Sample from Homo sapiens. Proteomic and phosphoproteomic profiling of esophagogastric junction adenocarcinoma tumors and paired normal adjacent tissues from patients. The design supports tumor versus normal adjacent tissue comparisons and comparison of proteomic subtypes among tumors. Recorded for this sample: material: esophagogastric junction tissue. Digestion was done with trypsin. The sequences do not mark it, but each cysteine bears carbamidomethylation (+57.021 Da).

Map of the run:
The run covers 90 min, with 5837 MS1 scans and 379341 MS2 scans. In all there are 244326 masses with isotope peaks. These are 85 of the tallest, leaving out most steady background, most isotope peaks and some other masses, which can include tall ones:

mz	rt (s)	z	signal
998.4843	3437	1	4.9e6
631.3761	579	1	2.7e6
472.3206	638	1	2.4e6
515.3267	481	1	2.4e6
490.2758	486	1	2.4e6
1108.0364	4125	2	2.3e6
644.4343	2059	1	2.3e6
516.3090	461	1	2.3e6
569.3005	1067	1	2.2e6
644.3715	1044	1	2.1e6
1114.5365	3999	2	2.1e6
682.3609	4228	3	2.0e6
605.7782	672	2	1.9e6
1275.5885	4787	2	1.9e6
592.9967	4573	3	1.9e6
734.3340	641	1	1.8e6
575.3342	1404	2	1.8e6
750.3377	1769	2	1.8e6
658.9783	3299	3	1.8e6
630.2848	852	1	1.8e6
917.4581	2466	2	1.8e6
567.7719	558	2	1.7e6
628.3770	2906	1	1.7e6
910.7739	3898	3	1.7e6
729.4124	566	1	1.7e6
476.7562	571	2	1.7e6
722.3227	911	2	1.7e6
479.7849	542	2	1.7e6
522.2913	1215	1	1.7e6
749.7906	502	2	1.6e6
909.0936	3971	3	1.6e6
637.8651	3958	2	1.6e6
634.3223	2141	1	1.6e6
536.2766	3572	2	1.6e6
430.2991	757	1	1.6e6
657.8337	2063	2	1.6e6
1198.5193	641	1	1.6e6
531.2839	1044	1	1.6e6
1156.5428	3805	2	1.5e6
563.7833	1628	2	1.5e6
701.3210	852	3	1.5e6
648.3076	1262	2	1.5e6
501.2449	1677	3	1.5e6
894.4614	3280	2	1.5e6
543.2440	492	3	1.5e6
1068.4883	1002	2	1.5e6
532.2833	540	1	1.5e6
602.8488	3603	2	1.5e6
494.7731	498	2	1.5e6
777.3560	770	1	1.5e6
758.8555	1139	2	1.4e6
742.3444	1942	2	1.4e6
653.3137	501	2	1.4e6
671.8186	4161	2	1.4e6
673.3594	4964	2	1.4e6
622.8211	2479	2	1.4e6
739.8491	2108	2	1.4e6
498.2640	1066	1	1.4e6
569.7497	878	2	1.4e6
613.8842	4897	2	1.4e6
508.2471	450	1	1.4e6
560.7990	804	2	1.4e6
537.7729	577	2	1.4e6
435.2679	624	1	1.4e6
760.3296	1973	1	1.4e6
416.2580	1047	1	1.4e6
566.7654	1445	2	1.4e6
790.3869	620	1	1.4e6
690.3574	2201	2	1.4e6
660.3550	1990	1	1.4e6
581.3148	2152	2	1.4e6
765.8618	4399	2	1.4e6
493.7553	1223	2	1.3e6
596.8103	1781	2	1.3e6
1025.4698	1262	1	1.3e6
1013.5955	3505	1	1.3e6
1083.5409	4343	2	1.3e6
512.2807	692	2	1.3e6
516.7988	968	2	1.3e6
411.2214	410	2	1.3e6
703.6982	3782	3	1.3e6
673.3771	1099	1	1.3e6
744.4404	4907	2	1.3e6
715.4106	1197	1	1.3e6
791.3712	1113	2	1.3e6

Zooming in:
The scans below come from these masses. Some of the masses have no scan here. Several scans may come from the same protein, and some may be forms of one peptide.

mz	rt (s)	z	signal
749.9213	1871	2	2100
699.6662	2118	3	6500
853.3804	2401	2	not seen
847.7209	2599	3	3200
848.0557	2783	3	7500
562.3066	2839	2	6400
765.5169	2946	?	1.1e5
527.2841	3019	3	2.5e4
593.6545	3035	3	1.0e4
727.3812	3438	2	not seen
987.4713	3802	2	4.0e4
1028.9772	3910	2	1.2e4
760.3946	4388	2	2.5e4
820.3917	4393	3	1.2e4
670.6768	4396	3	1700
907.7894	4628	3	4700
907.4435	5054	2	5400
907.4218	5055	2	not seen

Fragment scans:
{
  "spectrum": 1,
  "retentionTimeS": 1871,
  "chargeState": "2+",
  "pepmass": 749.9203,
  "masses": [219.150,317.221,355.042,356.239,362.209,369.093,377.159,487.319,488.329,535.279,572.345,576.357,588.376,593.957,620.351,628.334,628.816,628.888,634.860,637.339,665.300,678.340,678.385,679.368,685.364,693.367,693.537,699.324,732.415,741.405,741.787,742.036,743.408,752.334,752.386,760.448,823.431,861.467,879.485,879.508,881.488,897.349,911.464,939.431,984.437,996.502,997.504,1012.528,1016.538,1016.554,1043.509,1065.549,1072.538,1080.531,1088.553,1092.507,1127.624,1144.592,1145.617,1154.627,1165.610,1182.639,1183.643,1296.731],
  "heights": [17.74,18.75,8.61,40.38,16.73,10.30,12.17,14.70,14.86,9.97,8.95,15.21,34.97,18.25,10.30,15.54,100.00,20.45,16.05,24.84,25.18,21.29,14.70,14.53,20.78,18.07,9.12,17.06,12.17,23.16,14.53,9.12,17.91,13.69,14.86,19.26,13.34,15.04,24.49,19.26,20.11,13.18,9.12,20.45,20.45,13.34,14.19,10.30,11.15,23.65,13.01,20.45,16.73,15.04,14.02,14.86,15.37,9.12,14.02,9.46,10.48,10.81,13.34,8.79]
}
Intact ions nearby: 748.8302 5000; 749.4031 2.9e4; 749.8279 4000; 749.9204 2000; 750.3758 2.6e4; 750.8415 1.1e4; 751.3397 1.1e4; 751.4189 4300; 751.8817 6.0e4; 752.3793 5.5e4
Ions assigned: [(588.376, "y6+"), (879.485, "y9+"), (1016.554, "y10+"), (741.405, "precursor-NH3++"), (317.221, "y3+"), (693.367, "y13++"), (628.334, "y12-NH3++"), (861.467, "y9-H2O+"), (487.319, "y5+"), (1183.643, "b11+ M+1"), (1182.639, "b11+"), (1165.610, "b11-NH3+"), (620.351, "b5+"), (1012.528, "b9+"), (535.279, "b10++"), (1154.627, "a11+"), (911.464, "b8+"), (1144.592, "y11+")]
Peptide call: ILQQHGYATGLIGK
Estimated confidence: 99%
Protein: Arylsulfatase D (ARSD, P51689)

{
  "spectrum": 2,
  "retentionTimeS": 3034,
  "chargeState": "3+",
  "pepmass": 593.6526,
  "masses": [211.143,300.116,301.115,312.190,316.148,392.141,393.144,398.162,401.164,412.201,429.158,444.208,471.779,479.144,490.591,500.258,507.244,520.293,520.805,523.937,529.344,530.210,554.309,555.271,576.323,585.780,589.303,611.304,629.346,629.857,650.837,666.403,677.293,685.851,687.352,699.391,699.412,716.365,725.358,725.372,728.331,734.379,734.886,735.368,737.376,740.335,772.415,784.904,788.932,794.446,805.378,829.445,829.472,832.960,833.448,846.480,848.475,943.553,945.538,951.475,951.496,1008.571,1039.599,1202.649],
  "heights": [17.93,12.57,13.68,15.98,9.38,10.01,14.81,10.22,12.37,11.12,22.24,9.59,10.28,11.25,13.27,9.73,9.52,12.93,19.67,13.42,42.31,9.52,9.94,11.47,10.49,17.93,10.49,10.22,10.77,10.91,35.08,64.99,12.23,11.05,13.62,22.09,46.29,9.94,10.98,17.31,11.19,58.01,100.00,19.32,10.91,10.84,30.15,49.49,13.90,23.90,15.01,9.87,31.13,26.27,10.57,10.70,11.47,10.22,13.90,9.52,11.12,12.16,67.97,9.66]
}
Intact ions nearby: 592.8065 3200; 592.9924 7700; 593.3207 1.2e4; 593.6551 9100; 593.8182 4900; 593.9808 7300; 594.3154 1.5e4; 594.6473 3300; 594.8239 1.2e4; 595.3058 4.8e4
Ions assigned: [(734.886, "y13++ M+1"), (1039.599, "y9+"), (666.403, "y6+"), (734.379, "y13++"), (784.904, "y14++"), (529.344, "y5+"), (829.472, "y7+"), (429.158, "int PDSE"), (211.143, "b2+"), (725.372, "y13-H2O++"), (312.190, "b3+"), (300.116, "int PDS"), (401.164, "int TPDS"), (685.851, "y12++"), (740.335, "b7+"), (471.779, "y8++"), (611.304, "b6+")]
Peptide call: PLTPDSEPLYHAVIAR
Estimated confidence: 99%
Protein: Arylsulfatase D (ARSD, P51689)

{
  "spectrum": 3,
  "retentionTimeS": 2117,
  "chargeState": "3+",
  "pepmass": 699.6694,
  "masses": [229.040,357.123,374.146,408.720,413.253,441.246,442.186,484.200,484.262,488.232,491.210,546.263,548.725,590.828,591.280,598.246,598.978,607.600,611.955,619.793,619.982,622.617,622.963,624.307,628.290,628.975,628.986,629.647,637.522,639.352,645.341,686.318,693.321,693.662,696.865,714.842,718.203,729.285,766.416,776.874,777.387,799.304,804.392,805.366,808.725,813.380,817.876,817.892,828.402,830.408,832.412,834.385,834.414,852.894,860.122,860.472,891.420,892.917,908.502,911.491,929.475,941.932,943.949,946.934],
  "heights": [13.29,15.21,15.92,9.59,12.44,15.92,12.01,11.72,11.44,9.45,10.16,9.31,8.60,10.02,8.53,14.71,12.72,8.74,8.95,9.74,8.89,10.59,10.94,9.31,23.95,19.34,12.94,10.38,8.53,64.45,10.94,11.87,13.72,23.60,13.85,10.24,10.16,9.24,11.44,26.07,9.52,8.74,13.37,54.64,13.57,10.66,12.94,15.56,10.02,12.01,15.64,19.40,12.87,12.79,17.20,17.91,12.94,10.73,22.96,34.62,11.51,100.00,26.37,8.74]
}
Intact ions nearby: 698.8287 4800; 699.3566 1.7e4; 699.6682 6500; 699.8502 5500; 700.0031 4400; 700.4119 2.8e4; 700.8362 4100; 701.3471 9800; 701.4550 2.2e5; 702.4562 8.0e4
Ions assigned: [(941.932, "y17++"), (639.352, "y12++"), (776.874, "y14++"), (693.662, "precursor-H2O+++"), (834.385, "b15++"), (696.865, "y13++"), (891.420, "y16++"), (413.253, "y4-NH3+"), (484.262, "y9++"), (590.828, "y11++")]
Peptide call: TLTNDCDPGRPPEVDAALR
Estimated confidence: 90%
Protein: Arylsulfatase D (ARSD, P51689)

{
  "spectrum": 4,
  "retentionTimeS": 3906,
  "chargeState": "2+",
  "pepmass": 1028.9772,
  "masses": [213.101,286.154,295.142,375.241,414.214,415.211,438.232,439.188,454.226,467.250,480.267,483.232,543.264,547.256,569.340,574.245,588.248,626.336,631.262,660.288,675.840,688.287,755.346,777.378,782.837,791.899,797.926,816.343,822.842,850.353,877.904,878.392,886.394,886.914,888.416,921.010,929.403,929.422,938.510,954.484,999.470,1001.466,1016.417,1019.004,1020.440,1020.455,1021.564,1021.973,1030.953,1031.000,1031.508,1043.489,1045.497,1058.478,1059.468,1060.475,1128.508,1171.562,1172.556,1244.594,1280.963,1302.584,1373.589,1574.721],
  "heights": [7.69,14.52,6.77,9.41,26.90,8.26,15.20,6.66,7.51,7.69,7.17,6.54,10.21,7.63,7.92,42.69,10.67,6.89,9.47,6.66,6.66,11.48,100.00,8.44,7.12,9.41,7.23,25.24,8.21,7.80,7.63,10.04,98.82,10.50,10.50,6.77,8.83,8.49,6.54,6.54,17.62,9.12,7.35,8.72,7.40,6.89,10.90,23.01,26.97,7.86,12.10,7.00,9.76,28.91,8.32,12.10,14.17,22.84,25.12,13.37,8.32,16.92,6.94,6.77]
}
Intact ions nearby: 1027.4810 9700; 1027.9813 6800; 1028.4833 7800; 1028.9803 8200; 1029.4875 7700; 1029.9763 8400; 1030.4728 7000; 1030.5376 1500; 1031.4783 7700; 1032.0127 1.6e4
Ions assigned: [(755.346, "y7+"), (886.394, "y8+"), (574.245, "b4+"), (1058.478, "b9+"), (414.214, "b3+"), (816.343, "b7+"), (1172.556, "b10+ M+1"), (1171.562, "b10+"), (999.470, "y9+"), (1302.584, "b11+"), (286.154, "b2+"), (1128.508, "y10+"), (688.287, "b6+"), (631.262, "b5+"), (929.422, "b8+"), (213.101, "y2+"), (1020.455, "precursor-NH3++"), (660.288, "a6+")]
Peptide call: VWQCGGQLEIMPCSVVGH
Estimated confidence: 99%
Protein: Polypeptide N-acetylgalactosaminyltransferase 3 (GALNT3, Q14435)

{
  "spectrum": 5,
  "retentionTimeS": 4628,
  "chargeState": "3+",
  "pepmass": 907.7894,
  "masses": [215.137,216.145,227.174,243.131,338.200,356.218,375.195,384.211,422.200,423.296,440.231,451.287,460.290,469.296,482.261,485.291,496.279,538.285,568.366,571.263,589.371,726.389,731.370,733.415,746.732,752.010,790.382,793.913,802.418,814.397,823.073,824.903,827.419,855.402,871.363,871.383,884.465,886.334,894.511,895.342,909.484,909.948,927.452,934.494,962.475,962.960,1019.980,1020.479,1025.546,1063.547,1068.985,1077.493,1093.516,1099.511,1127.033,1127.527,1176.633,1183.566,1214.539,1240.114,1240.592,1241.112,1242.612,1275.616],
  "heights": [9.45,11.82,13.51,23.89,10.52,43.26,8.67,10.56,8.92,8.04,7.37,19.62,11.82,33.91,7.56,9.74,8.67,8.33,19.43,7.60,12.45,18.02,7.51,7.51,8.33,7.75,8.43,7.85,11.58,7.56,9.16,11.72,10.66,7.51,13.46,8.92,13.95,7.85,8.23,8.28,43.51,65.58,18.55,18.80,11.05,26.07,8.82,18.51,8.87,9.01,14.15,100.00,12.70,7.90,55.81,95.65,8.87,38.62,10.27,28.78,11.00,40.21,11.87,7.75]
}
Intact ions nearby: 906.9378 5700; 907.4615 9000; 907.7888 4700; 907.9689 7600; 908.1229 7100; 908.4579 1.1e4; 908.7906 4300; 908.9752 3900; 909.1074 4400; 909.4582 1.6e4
Ions assigned: [(1077.493, "y18++"), (1127.527, "y19++ M+1"), (1127.033, "y19++"), (356.218, "b3+"), (1183.566, "y20++"), (469.296, "b4+"), (1240.114, "y21++"), (243.131, "b2+"), (451.287, "b4-H2O+"), (568.366, "b5+"), (1020.479, "y17++ M+1"), (1068.985, "y18-NH3++"), (1242.612, "y10-NH3+"), (824.903, "y13-H2O++"), (962.475, "y16++"), (215.137, "a2+"), (1019.980, "y17++"), (375.195, "y6-NH3++"), (538.285, "y4+")]
Peptide call: EIILVDDASVDEYLHDKLDEYVK
Estimated confidence: 90%
Protein: Polypeptide N-acetylgalactosaminyltransferase 3 (GALNT3, Q14435)

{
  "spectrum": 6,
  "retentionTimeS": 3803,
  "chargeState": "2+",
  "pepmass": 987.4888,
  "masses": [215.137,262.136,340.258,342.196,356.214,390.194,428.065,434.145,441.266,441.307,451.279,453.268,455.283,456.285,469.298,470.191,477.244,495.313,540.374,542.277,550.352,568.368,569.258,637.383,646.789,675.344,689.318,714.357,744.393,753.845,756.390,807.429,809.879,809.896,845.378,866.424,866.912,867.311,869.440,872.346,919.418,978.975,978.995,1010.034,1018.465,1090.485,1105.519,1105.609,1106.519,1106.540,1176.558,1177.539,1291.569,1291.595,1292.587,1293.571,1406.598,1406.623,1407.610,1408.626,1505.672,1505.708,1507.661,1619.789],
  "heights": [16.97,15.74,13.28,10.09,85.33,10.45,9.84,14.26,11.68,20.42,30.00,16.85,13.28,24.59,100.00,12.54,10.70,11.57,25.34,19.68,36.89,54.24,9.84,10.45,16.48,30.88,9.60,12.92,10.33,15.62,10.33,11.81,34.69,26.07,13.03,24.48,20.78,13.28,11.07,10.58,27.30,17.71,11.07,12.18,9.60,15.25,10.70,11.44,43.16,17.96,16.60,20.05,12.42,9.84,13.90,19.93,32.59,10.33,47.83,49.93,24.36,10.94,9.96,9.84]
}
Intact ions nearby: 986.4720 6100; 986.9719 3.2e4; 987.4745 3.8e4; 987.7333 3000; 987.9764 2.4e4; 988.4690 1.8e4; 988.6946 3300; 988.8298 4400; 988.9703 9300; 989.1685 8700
Against scan 5, the neutral mass is about 747.38 Da lighter. The peaks in common include scan 5's b3+, b4+ and b5+. Shifted by that mass, divided by the ion's charge: that scan's y20++ to 809.879 (y14++ here), y21++ to 866.424 (y15++ here).
Ions assigned: [(469.298, "b4+"), (356.214, "b3+"), (568.368, "b5+"), (1407.610, "y12+ M+1"), (550.352, "b5-H2O+"), (809.879, "y14++"), (1406.598, "y12+"), (675.344, "y5+"), (919.418, "y7+"), (540.374, "a5+"), (866.424, "y15++"), (1505.672, "y13+"), (441.307, "a4+"), (978.975, "precursor-NH3++"), (215.137, "a2+"), (1176.558, "y10+"), (262.136, "y2+"), (340.258, "int IIL"), (1291.569, "y11+"), (441.266, "int ILVD"), (1105.519, "y9+"), (1018.465, "y8+")]
Peptide call: EIILVDDASVDEYLHDK
Estimated confidence: 99%
Protein: Polypeptide N-acetylgalactosaminyltransferase 3 (GALNT3, Q14435)

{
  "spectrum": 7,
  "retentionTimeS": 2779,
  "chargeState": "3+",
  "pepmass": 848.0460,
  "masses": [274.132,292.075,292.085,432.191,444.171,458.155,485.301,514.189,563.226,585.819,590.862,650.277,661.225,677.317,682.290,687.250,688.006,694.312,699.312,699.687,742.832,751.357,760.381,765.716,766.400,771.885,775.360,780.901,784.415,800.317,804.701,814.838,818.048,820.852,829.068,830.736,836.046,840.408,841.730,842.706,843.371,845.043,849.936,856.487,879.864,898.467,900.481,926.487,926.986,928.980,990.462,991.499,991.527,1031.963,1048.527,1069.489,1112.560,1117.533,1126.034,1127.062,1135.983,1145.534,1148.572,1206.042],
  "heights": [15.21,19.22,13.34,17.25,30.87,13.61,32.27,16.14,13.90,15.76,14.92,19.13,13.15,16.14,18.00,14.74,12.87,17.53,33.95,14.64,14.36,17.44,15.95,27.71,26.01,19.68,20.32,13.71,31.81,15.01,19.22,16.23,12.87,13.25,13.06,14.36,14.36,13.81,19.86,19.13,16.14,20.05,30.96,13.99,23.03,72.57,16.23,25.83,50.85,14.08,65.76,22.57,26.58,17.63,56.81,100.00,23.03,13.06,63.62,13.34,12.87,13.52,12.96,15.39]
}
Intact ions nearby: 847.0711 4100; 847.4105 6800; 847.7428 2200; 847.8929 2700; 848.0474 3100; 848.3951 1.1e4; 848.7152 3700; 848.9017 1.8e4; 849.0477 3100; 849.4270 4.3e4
Ions assigned: [(1069.489, "y20++"), (898.467, "y8+"), (990.462, "y18++"), (1126.034, "y21++"), (699.312, "b13++"), (485.301, "y4+"), (784.415, "y7+"), (766.400, "y7-H2O+"), (879.864, "b16++"), (292.075, "b2+"), (432.191, "int CLSA"), (1206.042, "y22++"), (742.832, "b14++"), (563.226, "b5+"), (1145.534, "y10+"), (661.225, "b6-NH3+"), (1117.533, "y21-NH3++")]
Peptide call: MCLSAN(deam)GEHPSLVSCNPSDPLQK
Estimated confidence: 30%
Protein: Polypeptide N-acetylgalactosaminyltransferase 3 (GALNT3, Q14435), if the peptide is right

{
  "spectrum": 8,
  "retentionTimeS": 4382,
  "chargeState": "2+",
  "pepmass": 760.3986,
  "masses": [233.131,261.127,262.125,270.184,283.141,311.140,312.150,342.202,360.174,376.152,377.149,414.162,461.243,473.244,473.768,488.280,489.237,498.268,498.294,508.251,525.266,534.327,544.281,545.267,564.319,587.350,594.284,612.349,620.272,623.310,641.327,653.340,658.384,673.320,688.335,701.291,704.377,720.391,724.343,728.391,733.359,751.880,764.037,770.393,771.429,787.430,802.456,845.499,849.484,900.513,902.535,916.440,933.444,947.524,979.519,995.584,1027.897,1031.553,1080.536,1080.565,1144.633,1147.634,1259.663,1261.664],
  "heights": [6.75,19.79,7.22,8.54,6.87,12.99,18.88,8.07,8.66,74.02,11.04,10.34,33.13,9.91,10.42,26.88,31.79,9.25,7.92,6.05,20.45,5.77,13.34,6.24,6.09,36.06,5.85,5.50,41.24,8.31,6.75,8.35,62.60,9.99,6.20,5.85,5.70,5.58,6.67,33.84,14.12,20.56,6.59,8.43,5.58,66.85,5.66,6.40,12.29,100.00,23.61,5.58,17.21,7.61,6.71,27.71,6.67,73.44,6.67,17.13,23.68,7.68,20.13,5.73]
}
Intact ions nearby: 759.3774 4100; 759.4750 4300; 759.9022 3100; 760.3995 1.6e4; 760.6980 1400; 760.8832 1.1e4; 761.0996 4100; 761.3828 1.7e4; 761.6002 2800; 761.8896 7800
Ions assigned: [(900.513, "y8+"), (376.152, "b3+"), (1031.553, "y9+"), (787.430, "y7+"), (658.384, "y6+"), (620.272, "b5+"), (587.350, "y5+"), (728.391, "precursor-CH4SO++"), (461.243, "a4+"), (489.237, "b4+"), (488.280, "y4+"), (1144.633, "y10+"), (751.880, "precursor-NH3++"), (1259.663, "y11+"), (261.127, "b2+"), (933.444, "b8+"), (733.359, "b6+"), (473.244, "int LDLM"), (770.393, "y7-NH3+"), (342.202, "int LDL"), (233.131, "a2+")]
Peptide call: M(ox)LDLMLEAVNNIK
Estimated confidence: 99%
Protein: Polypeptide N-acetylgalactosaminyltransferase 3 (GALNT3, Q14435)

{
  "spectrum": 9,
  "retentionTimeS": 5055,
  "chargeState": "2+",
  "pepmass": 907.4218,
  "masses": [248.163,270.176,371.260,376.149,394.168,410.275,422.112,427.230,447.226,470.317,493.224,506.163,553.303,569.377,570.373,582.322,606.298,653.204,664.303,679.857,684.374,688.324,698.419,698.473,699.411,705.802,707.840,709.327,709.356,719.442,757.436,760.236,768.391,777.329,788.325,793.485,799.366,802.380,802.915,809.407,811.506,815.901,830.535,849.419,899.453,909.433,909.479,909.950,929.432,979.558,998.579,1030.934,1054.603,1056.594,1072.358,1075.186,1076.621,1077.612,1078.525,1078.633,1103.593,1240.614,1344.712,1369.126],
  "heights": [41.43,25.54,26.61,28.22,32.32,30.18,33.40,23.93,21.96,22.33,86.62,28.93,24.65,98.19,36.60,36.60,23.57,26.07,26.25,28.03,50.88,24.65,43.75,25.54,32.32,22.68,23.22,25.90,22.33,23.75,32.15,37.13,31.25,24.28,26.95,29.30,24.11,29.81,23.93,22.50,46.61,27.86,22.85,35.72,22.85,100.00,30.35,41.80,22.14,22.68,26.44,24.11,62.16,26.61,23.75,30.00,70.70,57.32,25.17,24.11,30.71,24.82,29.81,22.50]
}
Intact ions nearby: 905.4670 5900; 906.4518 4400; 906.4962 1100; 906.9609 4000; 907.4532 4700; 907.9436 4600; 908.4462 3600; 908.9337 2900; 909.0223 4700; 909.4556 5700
Ions assigned: [(569.377, "y5+"), (1054.603, "y9+"), (811.506, "y7+"), (698.419, "y6+"), (760.236, "b5+"), (422.112, "a3+"), (793.485, "y7-H2O+")]
Peptide call: CECFYGWLEPLLAR
Estimated confidence: 80%
Protein: Polypeptide N-acetylgalactosaminyltransferase 3 (GALNT3, Q14435), if the peptide is right

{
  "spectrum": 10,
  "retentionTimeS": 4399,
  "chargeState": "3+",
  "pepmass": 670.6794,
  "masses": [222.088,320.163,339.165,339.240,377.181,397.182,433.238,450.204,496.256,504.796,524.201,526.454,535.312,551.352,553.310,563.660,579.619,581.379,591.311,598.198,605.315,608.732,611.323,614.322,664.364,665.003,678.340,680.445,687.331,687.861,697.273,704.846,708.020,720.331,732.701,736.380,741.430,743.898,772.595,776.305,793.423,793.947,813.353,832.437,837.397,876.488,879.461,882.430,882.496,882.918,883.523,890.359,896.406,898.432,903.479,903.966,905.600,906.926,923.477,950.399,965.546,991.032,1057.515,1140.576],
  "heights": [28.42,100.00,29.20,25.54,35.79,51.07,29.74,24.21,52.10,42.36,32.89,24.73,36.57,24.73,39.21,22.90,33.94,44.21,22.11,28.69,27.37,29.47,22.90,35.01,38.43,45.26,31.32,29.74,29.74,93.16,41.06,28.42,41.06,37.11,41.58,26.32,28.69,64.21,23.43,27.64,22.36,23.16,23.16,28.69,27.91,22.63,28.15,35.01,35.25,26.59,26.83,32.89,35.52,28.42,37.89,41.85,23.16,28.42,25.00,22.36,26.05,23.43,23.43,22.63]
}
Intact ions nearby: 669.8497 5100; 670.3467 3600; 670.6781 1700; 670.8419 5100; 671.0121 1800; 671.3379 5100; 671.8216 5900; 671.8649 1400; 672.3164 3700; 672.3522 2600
Ions assigned: [(743.898, "y13++"), (665.003, "precursor-NH3+++"), (581.379, "y5+"), (903.479, "y16++"), (882.496, "y8+"), (678.340, "y12-H2O++"), (433.238, "y8-NH3++"), (680.445, "y6+"), (605.315, "y11-NH3++"), (965.546, "y9-H2O+"), (923.477, "b17-H2O++"), (793.423, "y14++")]
Peptide call: GFGYVLFENTDSVHLALK
Estimated confidence: 90%
Protein: RNA-binding protein 34 (RBM34, P42696)

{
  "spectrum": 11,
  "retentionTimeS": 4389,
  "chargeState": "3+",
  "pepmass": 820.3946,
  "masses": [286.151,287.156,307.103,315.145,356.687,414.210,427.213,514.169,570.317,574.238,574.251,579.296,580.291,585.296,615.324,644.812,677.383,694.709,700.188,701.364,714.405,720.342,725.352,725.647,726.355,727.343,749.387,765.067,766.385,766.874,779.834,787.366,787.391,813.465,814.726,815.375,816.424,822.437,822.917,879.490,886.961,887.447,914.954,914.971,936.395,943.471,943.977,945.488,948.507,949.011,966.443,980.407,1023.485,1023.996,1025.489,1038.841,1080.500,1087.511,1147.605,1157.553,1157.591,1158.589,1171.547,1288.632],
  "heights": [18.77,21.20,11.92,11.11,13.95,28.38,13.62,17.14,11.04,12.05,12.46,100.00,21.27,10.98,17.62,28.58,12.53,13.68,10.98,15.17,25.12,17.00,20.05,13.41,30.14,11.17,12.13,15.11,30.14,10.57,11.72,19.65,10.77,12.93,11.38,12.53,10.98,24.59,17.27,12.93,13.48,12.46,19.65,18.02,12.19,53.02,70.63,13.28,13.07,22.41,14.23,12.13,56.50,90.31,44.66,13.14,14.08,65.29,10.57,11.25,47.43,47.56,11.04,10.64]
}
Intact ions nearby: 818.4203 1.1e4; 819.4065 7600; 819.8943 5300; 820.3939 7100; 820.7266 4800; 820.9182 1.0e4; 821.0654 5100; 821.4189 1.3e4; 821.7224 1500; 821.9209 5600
Against scan 4, this peptide measures about 402.22 Da heavier. Shared peaks include scan 4's b2+, b3+, b4+ and b10+. Shifted by that mass: scan 4's y2+ to 615.324 (y5+ here), y7+ to 1157.591 (y10+ here), y8+ to 1288.632 (y11+ here).
Ions assigned: [(579.296, "y10++"), (943.977, "y17++ M+1"), (1087.511, "y19++"), (1023.485, "y18++"), (943.471, "y17++"), (1158.589, "y10+ M+1"), (1157.591, "y10+"), (644.812, "y11++"), (414.210, "b3+"), (714.405, "y6+"), (822.437, "y14++"), (787.366, "y20+++"), (286.151, "b2+"), (914.971, "y16++"), (615.324, "y5+"), (701.364, "y12++"), (813.465, "y7+"), (574.238, "b4+"), (814.726, "precursor-NH3+++"), (1171.547, "b10+"), (1288.632, "y11+")]
Peptide call: VWQCGGQLEIMPCSVVGHVFR
Estimated confidence: 99%
Protein: Polypeptide N-acetylgalactosaminyltransferase 3 (GALNT3, Q14435)

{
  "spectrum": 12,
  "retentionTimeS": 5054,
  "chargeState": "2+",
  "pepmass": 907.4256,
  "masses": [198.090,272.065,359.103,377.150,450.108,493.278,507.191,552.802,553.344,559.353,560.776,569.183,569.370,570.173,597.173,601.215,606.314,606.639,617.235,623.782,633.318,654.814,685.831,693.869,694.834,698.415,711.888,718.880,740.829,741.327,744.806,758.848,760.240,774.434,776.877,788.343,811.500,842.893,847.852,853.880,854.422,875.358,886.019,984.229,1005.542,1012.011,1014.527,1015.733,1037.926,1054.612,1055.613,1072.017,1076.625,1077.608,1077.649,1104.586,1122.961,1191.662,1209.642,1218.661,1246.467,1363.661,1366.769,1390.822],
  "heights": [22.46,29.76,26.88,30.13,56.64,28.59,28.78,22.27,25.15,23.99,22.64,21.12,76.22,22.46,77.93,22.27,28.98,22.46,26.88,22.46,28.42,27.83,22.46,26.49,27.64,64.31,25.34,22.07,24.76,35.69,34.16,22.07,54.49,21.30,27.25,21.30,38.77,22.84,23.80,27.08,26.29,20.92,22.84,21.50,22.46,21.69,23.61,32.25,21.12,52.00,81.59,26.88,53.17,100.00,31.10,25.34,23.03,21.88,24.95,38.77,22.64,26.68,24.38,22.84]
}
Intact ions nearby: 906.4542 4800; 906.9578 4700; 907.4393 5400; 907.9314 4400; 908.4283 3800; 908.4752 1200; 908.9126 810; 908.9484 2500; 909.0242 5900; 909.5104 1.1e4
Ions assigned: [(597.173, "b4+"), (569.370, "y5+"), (698.415, "y6+"), (450.108, "b3+"), (760.240, "b5+"), (1054.612, "y9+"), (811.500, "y7+"), (272.065, "b2-H2O+"), (569.183, "a4+")]
Peptide call: CECFYGWLEPLLAR
Estimated confidence: 80%
Protein: Polypeptide N-acetylgalactosaminyltransferase 3 (GALNT3, Q14435), if the peptide is right

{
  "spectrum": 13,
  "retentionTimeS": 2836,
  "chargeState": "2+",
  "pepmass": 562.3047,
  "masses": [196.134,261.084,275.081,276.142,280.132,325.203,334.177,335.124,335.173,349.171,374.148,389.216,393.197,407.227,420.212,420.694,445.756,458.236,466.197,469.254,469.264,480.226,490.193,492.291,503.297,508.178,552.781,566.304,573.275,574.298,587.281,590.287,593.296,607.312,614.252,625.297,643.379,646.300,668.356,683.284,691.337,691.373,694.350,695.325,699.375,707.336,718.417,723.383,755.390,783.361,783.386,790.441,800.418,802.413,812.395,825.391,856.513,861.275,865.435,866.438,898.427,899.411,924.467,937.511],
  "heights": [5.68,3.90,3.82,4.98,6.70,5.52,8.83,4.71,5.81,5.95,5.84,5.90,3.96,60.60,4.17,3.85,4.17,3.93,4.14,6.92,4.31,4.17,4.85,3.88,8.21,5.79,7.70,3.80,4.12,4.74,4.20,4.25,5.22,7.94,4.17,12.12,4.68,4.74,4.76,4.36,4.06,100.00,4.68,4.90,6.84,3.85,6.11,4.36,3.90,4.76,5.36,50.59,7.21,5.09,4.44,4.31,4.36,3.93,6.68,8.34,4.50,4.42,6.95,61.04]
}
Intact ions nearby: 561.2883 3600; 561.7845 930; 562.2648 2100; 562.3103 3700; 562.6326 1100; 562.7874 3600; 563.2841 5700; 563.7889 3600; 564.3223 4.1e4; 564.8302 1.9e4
Ions assigned: [(691.373, "y6+"), (937.511, "y8+"), (407.227, "y3+"), (790.441, "y7+"), (334.177, "b3+"), (699.375, "b7-H2O+"), (389.216, "y3-H2O+"), (469.264, "y8++"), (587.281, "b6-NH3+")]
Peptide call: SVFVGNLPYK
Estimated confidence: 90%
Protein: RNA-binding protein 34 (RBM34, P42696)

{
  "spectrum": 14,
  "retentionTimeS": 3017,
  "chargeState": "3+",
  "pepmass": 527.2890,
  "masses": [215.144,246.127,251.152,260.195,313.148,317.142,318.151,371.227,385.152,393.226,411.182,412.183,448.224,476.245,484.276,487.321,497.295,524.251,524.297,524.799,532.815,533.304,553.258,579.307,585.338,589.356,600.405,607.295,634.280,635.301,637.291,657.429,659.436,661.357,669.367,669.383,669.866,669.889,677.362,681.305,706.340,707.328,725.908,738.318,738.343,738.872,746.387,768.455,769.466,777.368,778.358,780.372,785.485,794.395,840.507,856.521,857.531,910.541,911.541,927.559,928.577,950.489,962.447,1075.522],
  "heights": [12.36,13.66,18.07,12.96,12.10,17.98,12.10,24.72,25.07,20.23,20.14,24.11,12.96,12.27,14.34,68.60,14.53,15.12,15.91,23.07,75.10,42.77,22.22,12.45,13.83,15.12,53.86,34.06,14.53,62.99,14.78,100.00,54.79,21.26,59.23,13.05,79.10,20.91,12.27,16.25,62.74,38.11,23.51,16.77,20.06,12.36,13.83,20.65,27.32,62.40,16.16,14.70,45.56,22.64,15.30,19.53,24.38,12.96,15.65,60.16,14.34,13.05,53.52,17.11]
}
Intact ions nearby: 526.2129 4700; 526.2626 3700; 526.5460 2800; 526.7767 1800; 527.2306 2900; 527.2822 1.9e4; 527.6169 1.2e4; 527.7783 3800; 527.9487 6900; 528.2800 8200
Ions assigned: [(657.429, "y6+"), (669.866, "y12++ M+1"), (532.815, "y10++"), (487.321, "y4+"), (635.301, "b5-H2O+"), (777.368, "b7-H2O+"), (927.559, "y9+"), (669.367, "y12++"), (600.405, "y5+"), (962.447, "b9-H2O+"), (785.485, "y7+"), (385.152, "b3-H2O+"), (371.227, "y3-NH3+"), (725.908, "y13++"), (768.455, "y7-NH3+"), (393.226, "int LHAA"), (411.182, "int CLH"), (856.521, "y8+"), (1075.522, "b10-H2O+"), (524.297, "y10-NH3++"), (589.356, "y11++"), (484.276, "y13+++"), (260.195, "y2+"), (910.541, "y9-NH3+"), (318.151, "b5-H2O++")]
Peptide call: ELCLHAAQGLVQLK
Estimated confidence: 99%
Protein: Polypeptide N-acetylgalactosaminyltransferase 3 (GALNT3, Q14435)

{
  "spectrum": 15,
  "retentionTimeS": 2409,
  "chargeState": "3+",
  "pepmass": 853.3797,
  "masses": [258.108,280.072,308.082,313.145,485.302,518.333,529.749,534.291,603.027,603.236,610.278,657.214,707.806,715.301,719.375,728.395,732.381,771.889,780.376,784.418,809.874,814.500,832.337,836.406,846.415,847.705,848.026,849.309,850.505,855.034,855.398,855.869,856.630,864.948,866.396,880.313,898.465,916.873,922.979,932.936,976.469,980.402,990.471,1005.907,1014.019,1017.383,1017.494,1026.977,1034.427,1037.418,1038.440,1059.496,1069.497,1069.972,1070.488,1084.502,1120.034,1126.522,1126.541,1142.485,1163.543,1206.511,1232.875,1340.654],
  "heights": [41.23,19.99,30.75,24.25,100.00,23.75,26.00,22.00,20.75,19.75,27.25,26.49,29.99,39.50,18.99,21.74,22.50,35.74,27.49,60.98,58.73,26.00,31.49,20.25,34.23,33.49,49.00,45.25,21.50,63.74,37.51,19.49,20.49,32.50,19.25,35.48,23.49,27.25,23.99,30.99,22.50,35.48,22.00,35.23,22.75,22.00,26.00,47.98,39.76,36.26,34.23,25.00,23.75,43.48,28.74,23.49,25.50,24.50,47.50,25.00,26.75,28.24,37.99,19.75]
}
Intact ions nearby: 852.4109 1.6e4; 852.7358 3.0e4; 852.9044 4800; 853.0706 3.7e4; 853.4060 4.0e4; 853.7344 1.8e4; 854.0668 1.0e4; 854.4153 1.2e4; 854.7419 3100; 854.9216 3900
Ions assigned: [(485.302, "y4+"), (784.418, "y7+"), (1037.418, "b19++"), (880.313, "b8+"), (847.705, "precursor-NH3+++"), (932.936, "y17++"), (1206.511, "b22++"), (529.749, "y9++"), (1142.485, "b21++"), (1069.497, "y20++"), (898.465, "y8+"), (990.471, "y18++"), (1017.383, "b9+"), (1340.654, "y12-NH3+")]
Peptide call: M(ox)CLSAN(deam)GEHPSLVSCNPSDPLQK
Estimated confidence: 95%
Protein: Polypeptide N-acetylgalactosaminyltransferase 3 (GALNT3, Q14435)

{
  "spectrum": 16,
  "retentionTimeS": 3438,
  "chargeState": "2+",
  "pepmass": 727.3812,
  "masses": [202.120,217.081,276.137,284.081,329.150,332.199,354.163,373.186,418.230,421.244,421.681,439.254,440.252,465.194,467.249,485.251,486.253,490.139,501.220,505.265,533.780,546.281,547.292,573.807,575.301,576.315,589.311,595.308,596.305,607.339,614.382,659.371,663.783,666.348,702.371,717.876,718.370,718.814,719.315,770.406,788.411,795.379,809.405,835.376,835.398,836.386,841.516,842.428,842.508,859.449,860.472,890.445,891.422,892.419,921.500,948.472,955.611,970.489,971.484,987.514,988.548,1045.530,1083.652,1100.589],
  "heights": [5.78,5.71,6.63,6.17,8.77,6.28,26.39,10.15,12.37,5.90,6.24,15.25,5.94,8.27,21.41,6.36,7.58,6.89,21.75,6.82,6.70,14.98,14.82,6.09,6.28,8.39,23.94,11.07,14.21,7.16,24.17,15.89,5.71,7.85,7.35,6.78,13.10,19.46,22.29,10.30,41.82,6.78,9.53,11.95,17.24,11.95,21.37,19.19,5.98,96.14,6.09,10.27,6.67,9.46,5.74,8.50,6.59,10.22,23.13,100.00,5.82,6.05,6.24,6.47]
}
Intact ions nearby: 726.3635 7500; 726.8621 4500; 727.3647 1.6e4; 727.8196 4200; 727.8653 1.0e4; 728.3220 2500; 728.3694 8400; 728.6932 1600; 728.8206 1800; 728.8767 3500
Ions assigned: none made
Peptide call: unassigned

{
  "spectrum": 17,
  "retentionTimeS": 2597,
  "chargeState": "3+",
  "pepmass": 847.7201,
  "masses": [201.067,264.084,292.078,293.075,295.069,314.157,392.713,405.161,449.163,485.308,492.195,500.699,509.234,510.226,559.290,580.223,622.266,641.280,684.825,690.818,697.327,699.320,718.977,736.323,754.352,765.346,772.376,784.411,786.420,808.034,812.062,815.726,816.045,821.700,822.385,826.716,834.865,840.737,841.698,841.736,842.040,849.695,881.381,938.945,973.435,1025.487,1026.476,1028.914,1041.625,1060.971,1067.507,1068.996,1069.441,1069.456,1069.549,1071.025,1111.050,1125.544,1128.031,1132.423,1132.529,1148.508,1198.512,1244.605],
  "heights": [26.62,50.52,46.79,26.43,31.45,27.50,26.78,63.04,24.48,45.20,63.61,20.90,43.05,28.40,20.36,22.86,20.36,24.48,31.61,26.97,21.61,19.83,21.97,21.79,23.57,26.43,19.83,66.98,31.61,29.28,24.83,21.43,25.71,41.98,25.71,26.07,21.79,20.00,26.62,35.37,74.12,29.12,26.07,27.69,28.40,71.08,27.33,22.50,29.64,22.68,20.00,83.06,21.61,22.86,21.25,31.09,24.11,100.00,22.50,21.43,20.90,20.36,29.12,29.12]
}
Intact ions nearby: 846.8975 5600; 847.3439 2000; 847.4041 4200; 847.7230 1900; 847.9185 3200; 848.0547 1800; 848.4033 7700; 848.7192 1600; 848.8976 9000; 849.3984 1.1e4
Relative to scan 15, this peptide measures about 16.98 Da lighter. Recurring here: scan 15's y4+ and y7+. Moved by the same mass, divided by the ion's charge: scan 15's b19++ to 1028.914.
Ions assigned: [(1125.544, "y21++"), (1068.996, "y20++"), (842.040, "precursor-NH3+++"), (1025.487, "y19++"), (784.411, "y7+"), (492.195, "b4+"), (405.161, "b3+"), (264.084, "a2+"), (292.078, "b2+"), (485.308, "y4+"), (1244.605, "y11+"), (392.713, "y7++"), (1028.914, "b19++"), (500.699, "b9++")]
Peptide call: MCLSANGEHPSLVSCNPSDPLQK
Estimated confidence: 90%
Protein: Polypeptide N-acetylgalactosaminyltransferase 3 (GALNT3, Q14435)

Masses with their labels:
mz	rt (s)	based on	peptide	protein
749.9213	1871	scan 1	ILQQHGYATGLIGK	ARSD
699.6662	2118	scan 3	TLTNDCDPGRPPEVDAALR	ARSD
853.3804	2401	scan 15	M(ox)CLSAN(deam)GEHPSLVSCNPSDPLQK	GALNT3
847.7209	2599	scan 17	MCLSANGEHPSLVSCNPSDPLQK	GALNT3
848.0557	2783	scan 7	MCLSAN(deam)GEHPSLVSCNPSDPLQK (only a guess)	GALNT3, if the peptide is right
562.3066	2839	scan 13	SVFVGNLPYK	RBM34
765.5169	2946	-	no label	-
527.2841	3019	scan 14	ELCLHAAQGLVQLK	GALNT3
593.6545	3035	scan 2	PLTPDSEPLYHAVIAR	ARSD
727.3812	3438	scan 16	no label	-
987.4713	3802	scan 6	EIILVDDASVDEYLHDK	GALNT3
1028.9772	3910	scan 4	VWQCGGQLEIMPCSVVGH	GALNT3
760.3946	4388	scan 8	M(ox)LDLMLEAVNNIK	GALNT3
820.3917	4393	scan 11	VWQCGGQLEIMPCSVVGHVFR	GALNT3
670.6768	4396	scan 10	GFGYVLFENTDSVHLALK	RBM34
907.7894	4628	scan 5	EIILVDDASVDEYLHDKLDEYVK	GALNT3
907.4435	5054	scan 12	CECFYGWLEPLLAR (uncertain)	GALNT3, if the peptide is right
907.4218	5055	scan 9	CECFYGWLEPLLAR (uncertain)	GALNT3, if the peptide is right

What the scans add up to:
- Scans 1, 2 and 3: 3 peptides of Arylsulfatase D (ARSD, P51689). These scans cover residues 135-148, 179-197 and 528-543 of its 593 residues.
- Scans 4, 5, 6, 8, 11, 14, 15 and 17: 7 peptides of Polypeptide N-acetylgalactosaminyltransferase 3 (GALNT3, Q14435). These scans cover residues 62-74, 219-241, 398-418, 559-572 and 604-626 of its 633 residues. Scans 7, 9 and 12 may belong here too.
- Scans 10 and 13: 2 peptides of RNA-binding protein 34 (RBM34, P42696). These scans cover residues 288-297 and 329-346 of its 430 residues.